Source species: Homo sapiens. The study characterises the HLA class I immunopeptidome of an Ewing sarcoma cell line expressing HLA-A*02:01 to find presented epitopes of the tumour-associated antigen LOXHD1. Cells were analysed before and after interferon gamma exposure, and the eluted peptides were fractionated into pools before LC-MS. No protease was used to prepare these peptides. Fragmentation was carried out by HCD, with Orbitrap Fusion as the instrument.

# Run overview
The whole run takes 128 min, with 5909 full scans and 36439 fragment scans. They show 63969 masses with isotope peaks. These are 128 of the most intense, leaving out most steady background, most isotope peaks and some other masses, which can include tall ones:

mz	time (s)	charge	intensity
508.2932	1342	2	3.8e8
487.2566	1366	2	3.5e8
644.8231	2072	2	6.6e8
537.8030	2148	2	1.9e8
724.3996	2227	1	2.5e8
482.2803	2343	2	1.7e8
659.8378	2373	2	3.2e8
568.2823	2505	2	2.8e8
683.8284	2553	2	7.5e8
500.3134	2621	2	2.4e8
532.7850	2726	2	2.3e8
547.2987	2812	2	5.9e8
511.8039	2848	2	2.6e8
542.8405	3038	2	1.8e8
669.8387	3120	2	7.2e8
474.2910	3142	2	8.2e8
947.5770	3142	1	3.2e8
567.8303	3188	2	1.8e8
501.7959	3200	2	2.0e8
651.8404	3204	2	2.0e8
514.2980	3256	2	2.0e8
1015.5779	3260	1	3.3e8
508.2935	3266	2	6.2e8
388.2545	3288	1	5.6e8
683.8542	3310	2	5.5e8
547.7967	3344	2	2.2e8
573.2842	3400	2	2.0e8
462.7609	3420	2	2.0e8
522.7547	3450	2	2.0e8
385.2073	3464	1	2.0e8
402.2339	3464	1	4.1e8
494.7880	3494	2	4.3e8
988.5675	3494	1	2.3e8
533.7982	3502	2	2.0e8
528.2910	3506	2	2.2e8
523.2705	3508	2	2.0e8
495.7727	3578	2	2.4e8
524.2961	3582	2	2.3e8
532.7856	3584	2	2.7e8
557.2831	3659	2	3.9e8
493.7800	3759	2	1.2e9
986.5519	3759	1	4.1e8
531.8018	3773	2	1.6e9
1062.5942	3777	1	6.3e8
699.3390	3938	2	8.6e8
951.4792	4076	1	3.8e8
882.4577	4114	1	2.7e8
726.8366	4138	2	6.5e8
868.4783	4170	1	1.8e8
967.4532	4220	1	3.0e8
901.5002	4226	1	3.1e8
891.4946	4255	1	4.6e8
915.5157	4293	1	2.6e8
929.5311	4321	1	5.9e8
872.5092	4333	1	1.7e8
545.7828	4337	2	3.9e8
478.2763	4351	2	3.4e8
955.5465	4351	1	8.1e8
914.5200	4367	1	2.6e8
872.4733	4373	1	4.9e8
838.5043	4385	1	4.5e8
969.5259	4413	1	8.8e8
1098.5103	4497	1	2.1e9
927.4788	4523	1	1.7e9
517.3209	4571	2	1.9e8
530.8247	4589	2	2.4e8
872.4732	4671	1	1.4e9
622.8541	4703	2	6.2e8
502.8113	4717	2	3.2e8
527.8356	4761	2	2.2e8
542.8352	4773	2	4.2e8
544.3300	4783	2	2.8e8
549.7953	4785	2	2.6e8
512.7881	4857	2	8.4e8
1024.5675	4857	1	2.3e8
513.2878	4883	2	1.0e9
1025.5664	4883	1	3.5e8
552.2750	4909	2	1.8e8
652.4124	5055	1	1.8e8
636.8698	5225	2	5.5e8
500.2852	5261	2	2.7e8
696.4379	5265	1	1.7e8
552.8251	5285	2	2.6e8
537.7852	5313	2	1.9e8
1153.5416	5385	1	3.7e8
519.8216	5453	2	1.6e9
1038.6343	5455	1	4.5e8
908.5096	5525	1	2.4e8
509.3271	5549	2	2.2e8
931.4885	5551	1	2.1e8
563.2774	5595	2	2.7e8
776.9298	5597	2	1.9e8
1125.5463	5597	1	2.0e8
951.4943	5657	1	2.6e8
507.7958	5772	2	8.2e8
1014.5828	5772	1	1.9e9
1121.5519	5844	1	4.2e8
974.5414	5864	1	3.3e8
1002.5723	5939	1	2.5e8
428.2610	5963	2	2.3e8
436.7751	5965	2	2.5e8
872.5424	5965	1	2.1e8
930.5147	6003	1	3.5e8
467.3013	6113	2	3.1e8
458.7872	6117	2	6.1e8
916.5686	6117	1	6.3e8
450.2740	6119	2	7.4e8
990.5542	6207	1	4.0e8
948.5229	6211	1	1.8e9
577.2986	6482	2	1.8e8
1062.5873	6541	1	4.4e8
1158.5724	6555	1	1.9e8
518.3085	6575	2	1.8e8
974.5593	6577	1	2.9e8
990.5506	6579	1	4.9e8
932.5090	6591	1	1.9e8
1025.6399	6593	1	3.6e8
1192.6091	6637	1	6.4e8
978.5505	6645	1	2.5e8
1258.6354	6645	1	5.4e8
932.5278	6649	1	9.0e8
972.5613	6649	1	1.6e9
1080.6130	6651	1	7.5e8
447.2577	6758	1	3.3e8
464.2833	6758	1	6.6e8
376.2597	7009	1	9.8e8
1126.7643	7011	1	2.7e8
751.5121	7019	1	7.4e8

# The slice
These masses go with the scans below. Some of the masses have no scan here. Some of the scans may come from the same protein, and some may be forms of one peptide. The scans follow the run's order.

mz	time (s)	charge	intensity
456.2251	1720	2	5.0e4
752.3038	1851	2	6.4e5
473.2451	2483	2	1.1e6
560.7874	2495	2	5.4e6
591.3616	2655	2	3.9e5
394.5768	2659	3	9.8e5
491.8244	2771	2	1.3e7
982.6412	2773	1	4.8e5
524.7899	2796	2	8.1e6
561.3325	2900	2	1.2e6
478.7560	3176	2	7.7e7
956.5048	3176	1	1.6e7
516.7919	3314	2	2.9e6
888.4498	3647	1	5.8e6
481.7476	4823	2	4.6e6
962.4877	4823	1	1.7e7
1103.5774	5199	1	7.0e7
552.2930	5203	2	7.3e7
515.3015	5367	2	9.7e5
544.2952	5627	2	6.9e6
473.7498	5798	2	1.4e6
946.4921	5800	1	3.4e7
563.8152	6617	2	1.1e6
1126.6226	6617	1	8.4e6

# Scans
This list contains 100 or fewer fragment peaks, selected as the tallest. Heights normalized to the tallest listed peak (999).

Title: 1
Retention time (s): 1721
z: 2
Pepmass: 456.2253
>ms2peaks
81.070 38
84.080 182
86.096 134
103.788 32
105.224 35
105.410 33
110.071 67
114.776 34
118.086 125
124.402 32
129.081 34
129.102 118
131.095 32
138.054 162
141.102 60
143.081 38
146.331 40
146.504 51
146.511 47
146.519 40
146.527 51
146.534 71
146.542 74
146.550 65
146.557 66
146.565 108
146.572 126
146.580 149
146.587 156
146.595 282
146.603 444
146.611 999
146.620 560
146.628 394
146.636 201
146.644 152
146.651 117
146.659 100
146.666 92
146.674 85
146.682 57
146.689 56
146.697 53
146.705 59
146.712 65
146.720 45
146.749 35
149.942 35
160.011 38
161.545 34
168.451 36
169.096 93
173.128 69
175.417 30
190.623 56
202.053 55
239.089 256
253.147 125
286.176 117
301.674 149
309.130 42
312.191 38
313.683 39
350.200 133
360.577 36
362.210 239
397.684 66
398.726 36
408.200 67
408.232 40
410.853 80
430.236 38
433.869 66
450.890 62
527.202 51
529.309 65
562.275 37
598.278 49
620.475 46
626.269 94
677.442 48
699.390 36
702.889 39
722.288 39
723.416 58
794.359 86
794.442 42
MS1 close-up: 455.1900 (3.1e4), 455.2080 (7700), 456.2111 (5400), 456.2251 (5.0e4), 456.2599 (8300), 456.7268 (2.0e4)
Ions assigned: no ion series assigned
ID: none found

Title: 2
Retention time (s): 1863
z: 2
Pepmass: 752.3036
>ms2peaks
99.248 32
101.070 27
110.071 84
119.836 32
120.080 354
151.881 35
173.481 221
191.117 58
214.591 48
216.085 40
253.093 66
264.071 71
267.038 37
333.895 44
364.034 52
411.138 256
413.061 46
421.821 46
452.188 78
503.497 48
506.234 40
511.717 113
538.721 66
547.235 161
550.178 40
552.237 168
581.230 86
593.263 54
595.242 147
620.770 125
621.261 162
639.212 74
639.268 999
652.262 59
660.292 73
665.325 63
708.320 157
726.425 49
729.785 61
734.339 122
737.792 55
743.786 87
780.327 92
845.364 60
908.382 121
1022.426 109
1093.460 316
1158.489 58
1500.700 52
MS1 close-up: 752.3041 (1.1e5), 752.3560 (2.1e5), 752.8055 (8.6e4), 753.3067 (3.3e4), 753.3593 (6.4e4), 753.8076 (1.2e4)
Ions assigned: no ion series assigned
ID: not identified

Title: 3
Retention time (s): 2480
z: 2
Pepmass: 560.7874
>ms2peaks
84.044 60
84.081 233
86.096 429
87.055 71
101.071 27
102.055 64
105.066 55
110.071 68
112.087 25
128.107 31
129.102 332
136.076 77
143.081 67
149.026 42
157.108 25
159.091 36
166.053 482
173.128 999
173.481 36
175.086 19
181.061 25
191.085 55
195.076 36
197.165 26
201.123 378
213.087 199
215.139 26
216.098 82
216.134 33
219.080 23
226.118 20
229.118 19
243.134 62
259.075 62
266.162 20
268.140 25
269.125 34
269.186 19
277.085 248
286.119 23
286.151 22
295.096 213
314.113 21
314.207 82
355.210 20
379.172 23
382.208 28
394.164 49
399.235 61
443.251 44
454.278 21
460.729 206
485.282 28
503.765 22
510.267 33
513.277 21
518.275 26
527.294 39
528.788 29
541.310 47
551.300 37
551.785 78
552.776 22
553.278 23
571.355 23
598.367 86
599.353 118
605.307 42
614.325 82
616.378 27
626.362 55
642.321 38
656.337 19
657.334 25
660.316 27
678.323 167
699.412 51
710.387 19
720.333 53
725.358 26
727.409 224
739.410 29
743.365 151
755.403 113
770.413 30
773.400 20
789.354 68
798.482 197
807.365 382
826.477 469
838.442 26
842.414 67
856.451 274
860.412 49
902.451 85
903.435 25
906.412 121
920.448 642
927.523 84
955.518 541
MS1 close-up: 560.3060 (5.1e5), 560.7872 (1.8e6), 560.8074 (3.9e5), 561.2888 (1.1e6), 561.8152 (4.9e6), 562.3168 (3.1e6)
Ions assigned:
166.053: y1
295.096: y2
394.164: y3
678.323: y5
807.365: y6
920.448: y7
460.729: y7^2
201.123: b2
314.207: b3
443.251: b4
599.353: b5
727.409: b6
826.477: b7
955.518: b8
277.085: y2-H2O
614.325: y5-CH4SO
660.316: y5-H2O
743.365: y6-CH4SO
789.354: y6-H2O
856.451: y7-CH4SO
710.387: b6-NH3
173.128: a2
571.355: a5
699.412: a6
798.482: a7
927.523: a8
528.788: precursor-CH4SO^2
551.785: precursor-H2O^2
215.139: internal-LE-CO
229.118: internal-VE
243.134: internal-LE
268.140: internal-ER-H2O
286.151: internal-ER
399.235: internal-LER
513.277: internal-ERQV
527.294: internal-LERQ
84.044: imm. E-H2O
86.096: imm. L/I
101.071: imm. Q
102.055: imm. E
112.087: imm. R-NH3
ID: SLLERQVEM[Oxidation]
Confidence in the match: 99%
Alternative assignments: none close
Protein: Fanconi anemia group E protein (FANCE, Q9HB96)
Likely interfering peptide: SQWDSPM[Oxidation]RV (2+, m/z 561.26): b2 216.098, y4 518.275, y5 605.307, y6 720.333, y7 906.412

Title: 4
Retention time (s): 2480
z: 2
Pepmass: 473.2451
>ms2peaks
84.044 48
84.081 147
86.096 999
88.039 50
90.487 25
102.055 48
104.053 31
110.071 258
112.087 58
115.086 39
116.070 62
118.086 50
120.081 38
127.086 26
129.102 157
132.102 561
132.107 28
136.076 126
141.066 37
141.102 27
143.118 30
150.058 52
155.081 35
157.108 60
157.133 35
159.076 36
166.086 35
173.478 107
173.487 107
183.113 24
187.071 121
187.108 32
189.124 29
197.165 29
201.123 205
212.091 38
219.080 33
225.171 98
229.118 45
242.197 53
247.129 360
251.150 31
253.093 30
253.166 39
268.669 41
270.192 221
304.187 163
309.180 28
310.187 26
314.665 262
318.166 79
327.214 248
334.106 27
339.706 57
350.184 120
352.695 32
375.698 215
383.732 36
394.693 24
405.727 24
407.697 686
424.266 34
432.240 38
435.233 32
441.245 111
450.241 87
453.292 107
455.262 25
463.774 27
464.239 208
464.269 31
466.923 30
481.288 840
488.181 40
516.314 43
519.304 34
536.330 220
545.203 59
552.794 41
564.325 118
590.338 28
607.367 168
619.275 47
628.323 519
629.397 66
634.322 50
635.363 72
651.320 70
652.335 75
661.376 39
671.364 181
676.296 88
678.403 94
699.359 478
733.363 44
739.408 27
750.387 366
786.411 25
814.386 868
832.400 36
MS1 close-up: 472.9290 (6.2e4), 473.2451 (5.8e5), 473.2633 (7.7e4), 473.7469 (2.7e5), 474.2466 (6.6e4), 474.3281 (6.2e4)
Ions assigned:
132.102: y1
247.129: y2
318.166: y3
619.275: y6
676.296: y7
270.192: b2
327.214: b3
424.266: b4
481.288: b5
628.323: b6
314.665: b6^2
699.359: b7
350.184: b7^2
814.386: b8
407.697: b8^2
229.118: y2-H2O
253.166: b2-NH3
310.187: b3-NH3
564.325: b6-CH4SO
635.363: b7-CH4SO
750.387: b8-CH4SO
242.197: a2
453.292: a5
671.364: a7
441.245: precursor-CH4SO^2
464.239: precursor-H2O^2
127.086: internal-GP-CO
155.081: internal-GP
159.076: internal-AD-CO
187.071: internal-AD
219.080: internal-M[Oxidation]A
334.106: internal-M[Oxidation]AD
488.181: internal-PGM[Oxidation]AD
86.096: imm. L/I
88.039: imm. D
104.053: imm. M
112.087: imm. R-NH3
ID: RLGPGM[Oxidation]ADI
Confidence in the match: 99%
Alternative assignments: none close
Protein: Prosaposin (PSAP, P07602)

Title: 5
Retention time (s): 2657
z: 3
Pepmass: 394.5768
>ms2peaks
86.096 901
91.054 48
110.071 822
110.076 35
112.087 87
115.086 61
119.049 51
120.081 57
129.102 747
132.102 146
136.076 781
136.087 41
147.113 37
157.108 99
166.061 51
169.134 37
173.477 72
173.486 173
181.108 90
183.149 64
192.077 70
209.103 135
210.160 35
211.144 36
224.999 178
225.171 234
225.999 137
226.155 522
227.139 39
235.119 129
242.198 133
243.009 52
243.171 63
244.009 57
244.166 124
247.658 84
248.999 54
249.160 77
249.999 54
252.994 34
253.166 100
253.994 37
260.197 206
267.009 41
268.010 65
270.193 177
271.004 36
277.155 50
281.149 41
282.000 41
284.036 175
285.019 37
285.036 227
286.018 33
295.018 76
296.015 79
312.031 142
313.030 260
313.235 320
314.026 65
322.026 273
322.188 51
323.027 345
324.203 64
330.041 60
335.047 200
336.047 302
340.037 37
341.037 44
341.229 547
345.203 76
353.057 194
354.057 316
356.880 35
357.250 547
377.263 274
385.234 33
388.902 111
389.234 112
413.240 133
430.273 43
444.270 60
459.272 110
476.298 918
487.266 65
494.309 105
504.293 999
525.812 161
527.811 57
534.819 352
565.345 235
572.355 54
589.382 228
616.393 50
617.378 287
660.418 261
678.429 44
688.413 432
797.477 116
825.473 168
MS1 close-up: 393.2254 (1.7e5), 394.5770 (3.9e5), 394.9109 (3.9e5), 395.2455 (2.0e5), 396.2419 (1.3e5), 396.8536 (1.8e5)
Ions assigned:
132.102: y1
260.197: y2
357.250: y3
494.309: y4
247.658: y4^2
565.345: y5
678.429: y6
270.193: b2
341.229: b3
504.293: b4
617.378: b5
688.413: b6
825.473: b7
413.240: b7^2
525.812: b9^2
243.171: y2-NH3
476.298: y4-H2O
253.166: b2-NH3
324.203: b3-NH3
487.266: b4-NH3
242.198: a2
313.235: a3
589.382: a5
660.418: a6
797.477: a7
388.902: precursor-NH3^3
181.108: internal-AH-CO
209.103: internal-AH
226.155: internal-PK
235.119: internal-HP
249.160: internal-YI-CO
277.155: internal-YI
322.188: internal-IAH
86.096: imm. L/I
110.071: imm. H
112.087: imm. R-NH3
136.076: imm. Y
389.234: precursor-NH3^3 iso1
ID: RLAYIAHPKL
Confidence in the match: 99%
Alternative assignments: none close
Protein: Large ribosomal subunit protein eL29 (RPL29, P47914)

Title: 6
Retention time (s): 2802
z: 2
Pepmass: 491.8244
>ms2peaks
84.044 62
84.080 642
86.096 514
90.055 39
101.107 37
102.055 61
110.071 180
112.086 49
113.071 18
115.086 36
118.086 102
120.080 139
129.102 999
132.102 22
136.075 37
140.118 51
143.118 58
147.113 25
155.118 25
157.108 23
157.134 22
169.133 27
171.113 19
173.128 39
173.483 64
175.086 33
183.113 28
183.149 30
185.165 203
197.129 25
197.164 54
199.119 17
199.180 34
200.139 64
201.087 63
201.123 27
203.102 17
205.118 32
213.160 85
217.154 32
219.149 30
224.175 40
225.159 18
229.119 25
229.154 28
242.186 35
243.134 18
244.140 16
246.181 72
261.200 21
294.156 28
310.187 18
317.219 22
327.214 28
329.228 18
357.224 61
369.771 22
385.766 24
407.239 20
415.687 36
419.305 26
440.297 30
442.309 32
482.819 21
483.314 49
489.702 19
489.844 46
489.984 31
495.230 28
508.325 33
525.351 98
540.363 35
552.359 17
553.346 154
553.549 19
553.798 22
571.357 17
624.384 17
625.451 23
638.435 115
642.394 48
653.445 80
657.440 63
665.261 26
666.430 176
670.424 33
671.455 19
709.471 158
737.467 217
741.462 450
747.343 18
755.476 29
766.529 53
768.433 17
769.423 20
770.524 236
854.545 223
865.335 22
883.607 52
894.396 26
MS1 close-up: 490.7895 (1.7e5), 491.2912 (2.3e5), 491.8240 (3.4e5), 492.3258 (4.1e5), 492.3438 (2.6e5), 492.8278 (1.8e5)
Ions assigned:
118.086: y1
205.118: y2
571.357: y5
670.424: y6
741.462: y7
854.545: y8
242.186: b2
553.346: y5-H2O
224.175: b2-H2O
225.159: b2-NH3
101.107: a1
482.819: precursor-H2O^2
483.314: precursor-NH3^2
327.214: internal-AVR
440.297: internal-LAVR
84.080: imm. K-NH3
86.096: imm. L/I
112.086: imm. R-NH3
ID: KLAVRPLSV
Confidence in the match: 99%
Alternative assignments: none close
Protein: Tyrosine-protein phosphatase non-receptor type 13 (PTPN13, Q12923)

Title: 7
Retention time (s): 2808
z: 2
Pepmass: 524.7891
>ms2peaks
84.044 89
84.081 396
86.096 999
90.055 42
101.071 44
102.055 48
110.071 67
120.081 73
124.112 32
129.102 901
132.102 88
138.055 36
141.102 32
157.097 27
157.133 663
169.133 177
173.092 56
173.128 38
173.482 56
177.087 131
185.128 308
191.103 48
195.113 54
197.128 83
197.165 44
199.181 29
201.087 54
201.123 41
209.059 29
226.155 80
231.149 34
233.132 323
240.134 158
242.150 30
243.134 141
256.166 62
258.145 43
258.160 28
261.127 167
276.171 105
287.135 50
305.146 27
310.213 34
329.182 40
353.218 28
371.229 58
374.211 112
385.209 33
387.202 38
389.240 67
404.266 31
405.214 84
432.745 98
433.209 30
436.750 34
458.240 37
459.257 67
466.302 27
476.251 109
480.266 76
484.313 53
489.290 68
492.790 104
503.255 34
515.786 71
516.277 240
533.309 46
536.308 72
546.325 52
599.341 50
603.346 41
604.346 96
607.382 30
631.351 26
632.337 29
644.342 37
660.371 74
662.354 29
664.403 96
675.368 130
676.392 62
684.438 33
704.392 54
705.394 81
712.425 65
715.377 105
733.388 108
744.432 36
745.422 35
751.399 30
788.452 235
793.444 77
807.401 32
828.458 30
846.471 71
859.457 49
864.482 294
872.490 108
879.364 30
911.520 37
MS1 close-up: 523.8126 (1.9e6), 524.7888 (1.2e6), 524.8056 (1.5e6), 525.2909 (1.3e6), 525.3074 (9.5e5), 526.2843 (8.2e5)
Ions assigned:
90.055: y1
177.087: y2
305.146: y3
546.325: y5
675.368: y6
788.452: y7
261.127: b2
374.211: b3
503.255: b4
631.351: b5
744.432: b6
872.490: b7
436.750: b7^2
480.266: b8^2
287.135: y3-H2O
329.182: y6-H2O^2
197.128: b2-CH4SO
310.213: b3-CH4SO
233.132: a2
492.790: precursor-CH4SO^2
515.786: precursor-H2O^2
516.277: precursor-NH3^2
353.218: internal-LEK-H2O
371.229: internal-LEK
484.313: internal-LLEK
84.044: imm. E-H2O
84.081: imm. K-NH3
86.096: imm. L/I
101.071: imm. Q
102.055: imm. E
ID: M[Oxidation]LLEKIQSA
Confidence in the match: 99%
Alternative assignments: none close
Protein: Mediator of RNA polymerase II transcription subunit 21 (MED21, Q13503)
Likely interfering peptide: ALAEKFKEL (2+, m/z 524.81): y1 132.102, b2 185.128, b3 256.166, b4 385.209, y3 389.240, y4 536.308, b6 660.371, y5 664.403, y6 793.444, y7 864.482

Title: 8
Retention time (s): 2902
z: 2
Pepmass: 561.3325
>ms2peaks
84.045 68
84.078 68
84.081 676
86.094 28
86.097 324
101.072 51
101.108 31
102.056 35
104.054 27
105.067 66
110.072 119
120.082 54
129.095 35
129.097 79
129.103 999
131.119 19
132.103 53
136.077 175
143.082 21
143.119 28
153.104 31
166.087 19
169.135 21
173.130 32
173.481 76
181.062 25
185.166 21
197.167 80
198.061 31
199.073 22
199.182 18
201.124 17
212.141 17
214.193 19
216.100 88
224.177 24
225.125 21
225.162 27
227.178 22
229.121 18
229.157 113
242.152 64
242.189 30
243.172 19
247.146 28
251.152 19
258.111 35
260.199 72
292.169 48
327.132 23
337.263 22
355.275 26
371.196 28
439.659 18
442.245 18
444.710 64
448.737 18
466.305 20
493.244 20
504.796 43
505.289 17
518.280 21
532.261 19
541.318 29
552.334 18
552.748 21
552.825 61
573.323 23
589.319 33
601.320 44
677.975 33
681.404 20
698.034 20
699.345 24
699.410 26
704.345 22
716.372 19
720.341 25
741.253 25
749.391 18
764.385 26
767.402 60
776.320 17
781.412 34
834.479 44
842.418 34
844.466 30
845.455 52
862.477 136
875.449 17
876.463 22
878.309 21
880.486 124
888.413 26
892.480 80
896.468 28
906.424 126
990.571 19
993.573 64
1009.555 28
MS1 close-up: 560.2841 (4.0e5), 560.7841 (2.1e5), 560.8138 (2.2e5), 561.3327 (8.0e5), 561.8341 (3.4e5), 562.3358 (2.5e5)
Ions assigned:
132.103: y1
260.199: y2
767.402: y6
880.486: y7
993.573: y8
242.189: b2
355.275: b3
699.410: b6
862.477: b7
990.571: b8
243.172: y2-NH3
749.391: y6-H2O
224.177: b2-H2O
225.162: b2-NH3
337.263: b3-H2O
466.305: b4-NH3
681.404: b6-H2O
844.466: b7-H2O
845.455: b7-NH3
101.108: a1
214.193: a2
834.479: a7
552.334: precursor-H2O^2
552.825: precursor-NH3^2
371.196: internal-LQE
84.045: imm. E-H2O
84.081: imm. K-NH3
86.097: imm. L/I
101.072: imm. Q
102.056: imm. E
136.077: imm. Y
ID: KLLQESYKL
Confidence in the match: 99%
Alternative assignments: none close
Protein: Kinetochore-associated protein 1 (KNTC1, P50748)

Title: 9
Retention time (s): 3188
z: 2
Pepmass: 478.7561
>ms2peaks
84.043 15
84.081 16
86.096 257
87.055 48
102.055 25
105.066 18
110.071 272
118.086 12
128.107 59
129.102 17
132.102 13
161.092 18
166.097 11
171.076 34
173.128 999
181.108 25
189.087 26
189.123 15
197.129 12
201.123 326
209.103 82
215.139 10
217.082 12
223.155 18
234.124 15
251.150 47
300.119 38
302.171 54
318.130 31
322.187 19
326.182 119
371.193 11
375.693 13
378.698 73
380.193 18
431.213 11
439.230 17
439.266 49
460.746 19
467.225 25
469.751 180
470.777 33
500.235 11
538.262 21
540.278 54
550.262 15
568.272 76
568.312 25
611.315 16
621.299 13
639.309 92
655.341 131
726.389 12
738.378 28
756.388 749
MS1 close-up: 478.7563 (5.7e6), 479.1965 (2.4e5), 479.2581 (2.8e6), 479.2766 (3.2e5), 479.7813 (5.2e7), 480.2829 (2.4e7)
Ions assigned:
118.086: y1
189.123: y2
326.182: y3
439.266: y4
568.312: y5
655.341: y6
756.388: y7
378.698: y7^2
201.123: b2
302.171: b3
738.378: y7-H2O
371.193: b4-H2O
500.235: b5-H2O
375.693: b7-H2O^2
173.128: a2
469.751: precursor-H2O^2
161.092: internal-TS-CO
171.076: internal-TS-H2O
181.108: internal-HA-CO
189.087: internal-TS
197.129: internal-IT-H2O
209.103: internal-HA
215.139: internal-IT
217.082: internal-SE
223.155: internal-LH-CO
251.150: internal-LH
300.119: internal-TSE-H2O
318.130: internal-TSE
322.187: internal-LHA
380.193: internal-ELH
431.213: internal-ITSE
467.225: internal-SELH
86.096: imm. L/I
102.055: imm. E
110.071: imm. H
ID: SITSELHAV
Confidence in the match: 98%
Alternative assignments: none close
Protein: ATP-dependent DNA helicase Q1 (RECQL, P46063)

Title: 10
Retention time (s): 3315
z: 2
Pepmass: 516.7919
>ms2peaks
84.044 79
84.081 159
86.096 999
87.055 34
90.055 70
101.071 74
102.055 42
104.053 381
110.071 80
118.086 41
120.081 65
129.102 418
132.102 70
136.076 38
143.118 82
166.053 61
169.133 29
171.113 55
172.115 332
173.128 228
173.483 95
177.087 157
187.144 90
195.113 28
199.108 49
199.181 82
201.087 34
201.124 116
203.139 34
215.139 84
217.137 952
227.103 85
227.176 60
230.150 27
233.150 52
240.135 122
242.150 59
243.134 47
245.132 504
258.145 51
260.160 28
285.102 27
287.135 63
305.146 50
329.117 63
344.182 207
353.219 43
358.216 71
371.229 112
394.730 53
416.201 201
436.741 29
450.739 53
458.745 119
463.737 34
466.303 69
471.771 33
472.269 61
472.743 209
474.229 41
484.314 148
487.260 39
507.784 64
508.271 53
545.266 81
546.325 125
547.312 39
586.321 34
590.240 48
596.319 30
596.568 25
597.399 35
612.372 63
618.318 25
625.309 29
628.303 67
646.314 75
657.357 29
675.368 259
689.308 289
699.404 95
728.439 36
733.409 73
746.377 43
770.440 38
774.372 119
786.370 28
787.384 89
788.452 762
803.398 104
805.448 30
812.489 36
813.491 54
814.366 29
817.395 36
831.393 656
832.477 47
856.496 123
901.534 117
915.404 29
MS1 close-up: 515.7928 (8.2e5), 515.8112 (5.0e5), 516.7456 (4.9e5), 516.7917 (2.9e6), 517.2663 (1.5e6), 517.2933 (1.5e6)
Compared with scan 7, this peptide measures about 15.99 Da lighter. Shared peaks include scan 7's y1, y2, y3, y5, y6 and y7. Shifted by that mass: that scan's b2 to 245.132, b3 to 358.216, b4 to 487.260, b6 to 728.439, b7 to 856.496.
Ions assigned:
90.055: y1
177.087: y2
305.146: y3
546.325: y5
675.368: y6
788.452: y7
394.730: y7^2
901.534: y8
245.132: b2
358.216: b3
487.260: b4
728.439: b6
856.496: b7
472.269: b8^2
287.135: y3-H2O
657.357: y6-H2O
770.440: y7-H2O
217.137: a2
507.784: precursor-H2O^2
199.181: internal-LL-CO
215.139: internal-LE-CO
227.176: internal-LL
230.150: internal-EK-CO
240.135: internal-EK-H2O
242.150: internal-IQ
243.134: internal-LE
258.145: internal-EK
353.219: internal-LEK-H2O
371.229: internal-LEK
484.314: internal-LLEK
84.044: imm. E-H2O
84.081: imm. K-NH3
86.096: imm. L/I
101.071: imm. Q
102.055: imm. E
104.053: imm. M
ID: MLLEKIQSA
Confidence in the match: 99%
Alternative assignments: none close
Protein: Mediator of RNA polymerase II transcription subunit 21 (MED21, Q13503)

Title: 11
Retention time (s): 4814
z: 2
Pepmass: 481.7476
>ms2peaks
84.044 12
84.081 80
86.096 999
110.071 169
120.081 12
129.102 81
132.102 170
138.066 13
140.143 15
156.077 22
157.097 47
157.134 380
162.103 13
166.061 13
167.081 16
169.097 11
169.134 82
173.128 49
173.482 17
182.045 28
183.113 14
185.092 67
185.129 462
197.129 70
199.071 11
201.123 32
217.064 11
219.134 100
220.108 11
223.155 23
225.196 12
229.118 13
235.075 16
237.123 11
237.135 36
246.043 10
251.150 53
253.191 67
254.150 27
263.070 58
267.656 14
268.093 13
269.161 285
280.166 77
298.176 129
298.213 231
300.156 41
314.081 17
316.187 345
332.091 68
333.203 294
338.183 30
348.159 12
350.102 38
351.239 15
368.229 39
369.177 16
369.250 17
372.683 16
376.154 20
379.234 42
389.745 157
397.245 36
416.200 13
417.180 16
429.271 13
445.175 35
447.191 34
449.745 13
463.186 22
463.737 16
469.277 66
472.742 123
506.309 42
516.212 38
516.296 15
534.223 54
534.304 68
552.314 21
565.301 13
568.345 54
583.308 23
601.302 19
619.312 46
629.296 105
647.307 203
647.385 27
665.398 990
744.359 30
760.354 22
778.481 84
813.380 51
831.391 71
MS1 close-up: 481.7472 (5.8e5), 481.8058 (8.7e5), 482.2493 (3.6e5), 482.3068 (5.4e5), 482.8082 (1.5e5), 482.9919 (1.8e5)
Ions assigned:
132.102: y1
219.134: y2
316.187: y3
429.271: y4
185.129: b2
300.156: b3
447.191: b4
534.223: b5
647.307: b6
744.359: b7
831.391: b8
201.123: y2-H2O
298.176: y3-H2O
760.354: y7-H2O
516.212: b5-H2O
583.308: b6-CH4SO
629.296: b6-H2O
813.380: b8-H2O
157.134: a2
619.312: a6
449.745: precursor-CH4SO^2
472.742: precursor-H2O^2
157.097: internal-PS-CO
167.081: internal-PS-H2O
185.092: internal-PS
217.064: internal-M[Oxidation]S-H2O
229.118: internal-LD
235.075: internal-M[Oxidation]S
263.070: internal-DM[Oxidation]
332.091: internal-DM[Oxidation]S-H2O
348.159: internal-M[Oxidation]SL
350.102: internal-DM[Oxidation]S
376.154: internal-LDM[Oxidation]
463.186: internal-LDM[Oxidation]S
86.096: imm. L/I
ID: ALDM[Oxidation]SLPSL
Confidence in the match: 99%
Alternative assignments: none close
Protein: Tyrosine-protein phosphatase non-receptor type 13 (PTPN13, Q12923)

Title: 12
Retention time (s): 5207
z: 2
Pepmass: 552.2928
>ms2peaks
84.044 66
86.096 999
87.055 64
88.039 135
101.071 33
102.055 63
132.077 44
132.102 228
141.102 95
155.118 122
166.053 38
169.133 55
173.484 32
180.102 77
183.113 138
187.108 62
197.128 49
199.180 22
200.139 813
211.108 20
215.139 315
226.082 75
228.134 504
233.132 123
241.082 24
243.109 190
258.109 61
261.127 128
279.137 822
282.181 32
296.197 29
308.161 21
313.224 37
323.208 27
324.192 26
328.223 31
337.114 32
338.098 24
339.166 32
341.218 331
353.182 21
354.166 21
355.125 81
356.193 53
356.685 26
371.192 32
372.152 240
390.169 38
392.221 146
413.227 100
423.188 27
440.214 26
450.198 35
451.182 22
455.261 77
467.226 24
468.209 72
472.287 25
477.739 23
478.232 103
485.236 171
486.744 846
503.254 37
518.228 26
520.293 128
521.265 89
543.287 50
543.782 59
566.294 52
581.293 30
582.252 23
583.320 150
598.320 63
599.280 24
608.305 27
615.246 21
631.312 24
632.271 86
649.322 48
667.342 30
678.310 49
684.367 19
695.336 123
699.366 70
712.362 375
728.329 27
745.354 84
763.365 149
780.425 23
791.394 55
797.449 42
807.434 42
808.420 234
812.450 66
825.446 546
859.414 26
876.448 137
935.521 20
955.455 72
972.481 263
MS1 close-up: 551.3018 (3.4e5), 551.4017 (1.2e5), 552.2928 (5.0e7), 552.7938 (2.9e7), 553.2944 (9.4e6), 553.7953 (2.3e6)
Ions assigned:
132.102: y1
279.137: y2
392.221: y3
521.265: y4
649.322: y5
763.365: y6
876.448: y7
228.134: b2
341.218: b3
455.261: b4
583.320: b5
712.362: b6
825.446: b7
972.481: b8
215.139: y2-CH4SO
261.127: y2-H2O
328.223: y3-CH4SO
503.254: y4-H2O
631.312: y5-H2O
699.366: y6-CH4SO
745.354: y6-H2O
812.450: y7-CH4SO
211.108: b2-NH3
323.208: b3-H2O
324.192: b3-NH3
566.294: b5-NH3
695.336: b6-NH3
807.434: b7-H2O
808.420: b7-NH3
955.455: b8-NH3
87.055: a1
200.139: a2
313.224: a3
684.367: a6
797.449: a7
520.293: precursor-CH4SO^2
543.287: precursor-H2O^2
543.782: precursor-NH3^2
243.109: internal-NQ
258.109: internal-QE
353.182: internal-QEI-H2O
356.193: internal-INQ
371.192: internal-QEI
372.152: internal-NQE
390.169: internal-EIM[Oxidation]
485.236: internal-INQE
518.228: internal-QEIM[Oxidation]
84.044: imm. E-H2O
86.096: imm. L/I
101.071: imm. Q
102.055: imm. E
ID: NLINQEIM[Oxidation]L
Confidence in the match: 99%
Alternative assignments: none close
Protein: Tyrosine-protein phosphatase non-receptor type 13 (PTPN13, Q12923)

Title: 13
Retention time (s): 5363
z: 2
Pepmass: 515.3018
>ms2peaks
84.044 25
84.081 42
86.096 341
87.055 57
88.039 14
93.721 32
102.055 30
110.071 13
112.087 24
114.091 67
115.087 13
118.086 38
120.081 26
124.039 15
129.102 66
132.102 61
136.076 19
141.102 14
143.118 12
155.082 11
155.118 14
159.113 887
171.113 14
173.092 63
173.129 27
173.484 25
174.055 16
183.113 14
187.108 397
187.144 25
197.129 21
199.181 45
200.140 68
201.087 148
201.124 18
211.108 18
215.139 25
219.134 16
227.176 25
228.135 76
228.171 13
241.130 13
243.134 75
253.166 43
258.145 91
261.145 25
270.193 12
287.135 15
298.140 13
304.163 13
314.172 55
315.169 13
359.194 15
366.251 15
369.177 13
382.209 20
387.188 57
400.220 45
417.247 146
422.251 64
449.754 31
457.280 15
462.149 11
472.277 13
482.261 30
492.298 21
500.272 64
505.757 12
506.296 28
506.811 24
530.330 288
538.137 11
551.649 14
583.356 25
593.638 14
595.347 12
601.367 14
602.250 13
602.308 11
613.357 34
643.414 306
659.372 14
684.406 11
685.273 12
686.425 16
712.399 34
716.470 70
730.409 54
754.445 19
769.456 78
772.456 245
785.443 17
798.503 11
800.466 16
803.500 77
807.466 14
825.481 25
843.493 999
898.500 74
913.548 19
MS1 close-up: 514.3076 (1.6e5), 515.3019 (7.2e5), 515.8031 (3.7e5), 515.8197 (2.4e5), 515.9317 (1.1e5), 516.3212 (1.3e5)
Ions assigned:
132.102: y1
261.145: y2
417.247: y3
530.330: y4
643.414: y5
772.456: y6
843.493: y7
422.251: y7^2
187.108: b2
258.145: b3
387.188: b4
500.272: b5
613.357: b6
769.456: b7
898.500: b8
449.754: b8^2
114.091: y1-H2O
243.134: y2-H2O
400.220: y3-NH3
754.445: y6-H2O
825.481: y7-H2O
369.177: b4-H2O
482.261: b5-H2O
595.347: b6-H2O
159.113: a2
359.194: a4
472.277: a5
506.296: precursor-H2O^2
143.118: internal-VA-CO
171.113: internal-VA
173.092: internal-AE-CO
199.181: internal-LL-CO
201.087: internal-AE
227.176: internal-LL
270.193: internal-LR
314.172: internal-AEL
84.044: imm. E-H2O
86.096: imm. L/I
102.055: imm. E
112.087: imm. R-NH3
ID: SVAELLREL
Confidence in the match: 99%
Alternative assignments: none close
Protein: DNA-directed RNA polymerase III subunit RPC4 (POLR3D, P05423)

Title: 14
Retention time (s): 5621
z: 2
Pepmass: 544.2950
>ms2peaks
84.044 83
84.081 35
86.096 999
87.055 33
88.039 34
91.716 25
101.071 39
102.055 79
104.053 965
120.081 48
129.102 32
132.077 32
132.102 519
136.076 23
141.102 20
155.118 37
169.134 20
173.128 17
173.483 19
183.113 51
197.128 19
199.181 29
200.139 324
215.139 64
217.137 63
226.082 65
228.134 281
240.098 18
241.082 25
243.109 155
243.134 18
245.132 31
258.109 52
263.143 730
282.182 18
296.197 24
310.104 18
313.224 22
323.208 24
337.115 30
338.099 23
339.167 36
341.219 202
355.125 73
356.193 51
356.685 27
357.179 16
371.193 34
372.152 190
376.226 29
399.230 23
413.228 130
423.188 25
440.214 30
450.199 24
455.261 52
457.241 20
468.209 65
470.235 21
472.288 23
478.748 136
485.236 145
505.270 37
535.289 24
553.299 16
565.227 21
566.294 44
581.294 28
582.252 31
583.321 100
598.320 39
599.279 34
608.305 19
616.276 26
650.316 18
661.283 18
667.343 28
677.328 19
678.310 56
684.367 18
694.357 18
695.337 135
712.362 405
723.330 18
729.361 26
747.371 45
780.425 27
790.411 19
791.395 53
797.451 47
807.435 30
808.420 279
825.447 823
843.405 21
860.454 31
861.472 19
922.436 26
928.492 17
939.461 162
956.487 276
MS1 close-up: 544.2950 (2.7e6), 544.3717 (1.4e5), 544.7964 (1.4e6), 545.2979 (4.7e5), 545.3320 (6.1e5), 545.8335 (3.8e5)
Compared with scan 12, this peptide measures about 16.00 Da lighter. Recurring here: that scan's b2, b3, b4, b5, b6, b7 and y1. Moved by the same mass: that scan's b8 to 956.487, y2 to 263.143, y3 to 376.226, y4 to 505.270, y6 to 747.371.
Ions assigned:
132.102: y1
263.143: y2
376.226: y3
505.270: y4
747.371: y6
860.454: y7
228.134: b2
341.219: b3
455.261: b4
583.321: b5
712.362: b6
825.447: b7
956.487: b8
245.132: y2-H2O
729.361: y6-H2O
323.208: b3-H2O
566.294: b5-NH3
694.357: b6-H2O
695.337: b6-NH3
807.435: b7-H2O
808.420: b7-NH3
939.461: b8-NH3
87.055: a1
200.139: a2
313.224: a3
684.367: a6
797.451: a7
928.492: a8
535.289: precursor-H2O^2
215.139: internal-EI-CO
240.098: internal-QE-H2O
243.109: internal-NQ
243.134: internal-EI
258.109: internal-QE
356.193: internal-INQ
371.193: internal-QEI
372.152: internal-NQE
485.236: internal-INQE
84.044: imm. E-H2O
86.096: imm. L/I
101.071: imm. Q
102.055: imm. E
104.053: imm. M
ID: NLINQEIML
Confidence in the match: 99%
Alternative assignments: none close
Protein: Tyrosine-protein phosphatase non-receptor type 13 (PTPN13, Q12923)

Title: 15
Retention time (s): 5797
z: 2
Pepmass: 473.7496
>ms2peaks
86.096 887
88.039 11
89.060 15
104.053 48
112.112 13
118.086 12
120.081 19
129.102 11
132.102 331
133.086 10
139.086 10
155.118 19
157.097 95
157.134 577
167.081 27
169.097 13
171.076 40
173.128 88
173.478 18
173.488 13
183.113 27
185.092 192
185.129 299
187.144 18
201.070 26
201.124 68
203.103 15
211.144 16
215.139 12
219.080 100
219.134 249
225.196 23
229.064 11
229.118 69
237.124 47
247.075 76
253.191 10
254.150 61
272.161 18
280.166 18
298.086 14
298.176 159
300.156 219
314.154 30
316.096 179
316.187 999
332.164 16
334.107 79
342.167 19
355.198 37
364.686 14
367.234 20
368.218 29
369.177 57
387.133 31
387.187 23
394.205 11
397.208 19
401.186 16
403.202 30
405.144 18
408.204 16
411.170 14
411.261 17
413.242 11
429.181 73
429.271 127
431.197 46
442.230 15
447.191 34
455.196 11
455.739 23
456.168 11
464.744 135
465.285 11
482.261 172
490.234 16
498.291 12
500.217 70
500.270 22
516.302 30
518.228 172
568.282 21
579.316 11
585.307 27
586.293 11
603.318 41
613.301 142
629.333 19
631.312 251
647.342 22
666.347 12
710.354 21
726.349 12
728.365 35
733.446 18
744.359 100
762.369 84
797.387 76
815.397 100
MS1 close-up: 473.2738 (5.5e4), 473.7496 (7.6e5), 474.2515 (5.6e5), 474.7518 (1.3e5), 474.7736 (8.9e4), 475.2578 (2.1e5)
Relative to scan 11, this peptide measures about 16.00 Da lighter. The peaks in common include scan 11's b2, b3, y1, y2, y3 and y4. Moved by the same mass: that scan's b4 to 431.197, b5 to 518.228, b6 to 631.312, b7 to 728.365, b8 to 815.397.
Ions assigned:
132.102: y1
219.134: y2
316.187: y3
429.271: y4
516.302: y5
647.342: y6
762.369: y7
185.129: b2
300.156: b3
431.197: b4
518.228: b5
631.312: b6
728.365: b7
815.397: b8
201.124: y2-H2O
298.176: y3-H2O
411.261: y4-H2O
498.291: y5-H2O
629.333: y6-H2O
744.359: y7-H2O
500.217: b5-H2O
613.301: b6-H2O
710.354: b7-H2O
797.387: b8-H2O
157.134: a2
272.161: a3
403.202: a4
490.234: a5
603.318: a6
464.744: precursor-H2O^2
157.097: internal-PS-CO
167.081: internal-PS-H2O
185.092: internal-PS
201.070: internal-MS-H2O
211.144: internal-LP
219.080: internal-MS
229.118: internal-LD
247.075: internal-DM
314.154: internal-MSL-H2O
316.096: internal-DMS-H2O
332.164: internal-MSL
334.107: internal-DMS
447.191: internal-LDMS
86.096: imm. L/I
88.039: imm. D
104.053: imm. M
ID: ALDMSLPSL
Confidence in the match: 99%
Alternative assignments: none close
Protein: Tyrosine-protein phosphatase non-receptor type 13 (PTPN13, Q12923)

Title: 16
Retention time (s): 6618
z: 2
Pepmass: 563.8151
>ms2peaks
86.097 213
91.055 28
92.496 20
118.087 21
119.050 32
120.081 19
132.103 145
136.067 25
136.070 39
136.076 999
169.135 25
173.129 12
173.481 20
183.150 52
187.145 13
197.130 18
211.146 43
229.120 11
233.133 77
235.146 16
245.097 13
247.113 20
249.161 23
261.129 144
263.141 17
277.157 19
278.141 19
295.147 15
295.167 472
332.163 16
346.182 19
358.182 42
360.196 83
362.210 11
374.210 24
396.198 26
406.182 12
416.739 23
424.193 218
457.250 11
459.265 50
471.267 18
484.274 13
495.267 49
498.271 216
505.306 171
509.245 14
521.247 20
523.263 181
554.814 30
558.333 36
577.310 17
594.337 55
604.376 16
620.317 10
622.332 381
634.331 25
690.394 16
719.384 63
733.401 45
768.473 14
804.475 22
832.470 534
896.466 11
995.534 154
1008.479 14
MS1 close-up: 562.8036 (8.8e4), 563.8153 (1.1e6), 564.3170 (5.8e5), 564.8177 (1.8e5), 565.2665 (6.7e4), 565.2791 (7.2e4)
Ions assigned:
132.103: y1
295.167: y2
505.306: y4
604.376: y5
261.129: b2
424.193: b3
523.263: b4
622.332: b5
719.384: b6
832.470: b7
995.534: b8
277.157: y2-H2O
197.130: b2-CH4SO
360.196: b3-CH4SO
406.182: b3-H2O
459.265: b4-CH4SO
558.333: b5-CH4SO
768.473: b7-CH4SO
233.133: a2
396.198: a3
495.267: a4
594.337: a5
804.475: a7
554.814: precursor-H2O^2
183.150: internal-PI-CO
211.146: internal-PI
235.146: internal-YV-CO
263.141: internal-YV
362.210: internal-YVV
374.210: internal-PIY
86.097: imm. L/I
136.076: imm. Y
ID: M[Oxidation]LYVVPIYL
Confidence in the match: 99%
Alternative assignments: none close
Protein: Transmembrane protein 164 (TMEM164, Q5U3C3)

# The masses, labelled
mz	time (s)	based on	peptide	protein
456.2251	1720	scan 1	not assigned	-
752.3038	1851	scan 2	not assigned	-
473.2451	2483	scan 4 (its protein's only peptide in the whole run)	RLGPGM[Oxidation]ADI	PSAP (rests on one peptide)
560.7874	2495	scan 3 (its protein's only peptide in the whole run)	SLLERQVEM[Oxidation]	FANCE (rests on one peptide)
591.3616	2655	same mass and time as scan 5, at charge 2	RLAYIAHPKL	RPL29
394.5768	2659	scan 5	RLAYIAHPKL	RPL29
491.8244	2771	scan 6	KLAVRPLSV	PTPN13
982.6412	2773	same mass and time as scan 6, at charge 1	KLAVRPLSV	PTPN13
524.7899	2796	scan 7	M[Oxidation]LLEKIQSA	MED21
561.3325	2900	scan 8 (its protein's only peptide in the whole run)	KLLQESYKL	KNTC1 (rests on one peptide)
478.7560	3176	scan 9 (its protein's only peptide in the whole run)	SITSELHAV	RECQL (rests on one peptide)
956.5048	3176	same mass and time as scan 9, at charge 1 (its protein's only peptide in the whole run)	SITSELHAV	RECQL (rests on one peptide)
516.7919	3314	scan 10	MLLEKIQSA	MED21
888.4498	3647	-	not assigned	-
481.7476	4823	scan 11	ALDM[Oxidation]SLPSL	PTPN13
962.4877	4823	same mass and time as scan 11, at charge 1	ALDM[Oxidation]SLPSL	PTPN13
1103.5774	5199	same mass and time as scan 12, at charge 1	NLINQEIM[Oxidation]L	PTPN13
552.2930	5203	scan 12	NLINQEIM[Oxidation]L	PTPN13
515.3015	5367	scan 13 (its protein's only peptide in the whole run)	SVAELLREL	POLR3D (rests on one peptide)
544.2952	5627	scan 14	NLINQEIML	PTPN13
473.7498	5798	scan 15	ALDMSLPSL	PTPN13
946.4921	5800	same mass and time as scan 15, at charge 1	ALDMSLPSL	PTPN13
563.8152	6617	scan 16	M[Oxidation]LYVVPIYL	TMEM164
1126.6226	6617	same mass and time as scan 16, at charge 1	M[Oxidation]LYVVPIYL	TMEM164

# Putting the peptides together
- Scans 6, 11, 12, 14 and 15: 3 peptides of Tyrosine-protein phosphatase non-receptor type 13 (PTPN13, Q12923). These scans cover residues 472-480, 919-927 and 1950-1958 of its 2485 residues.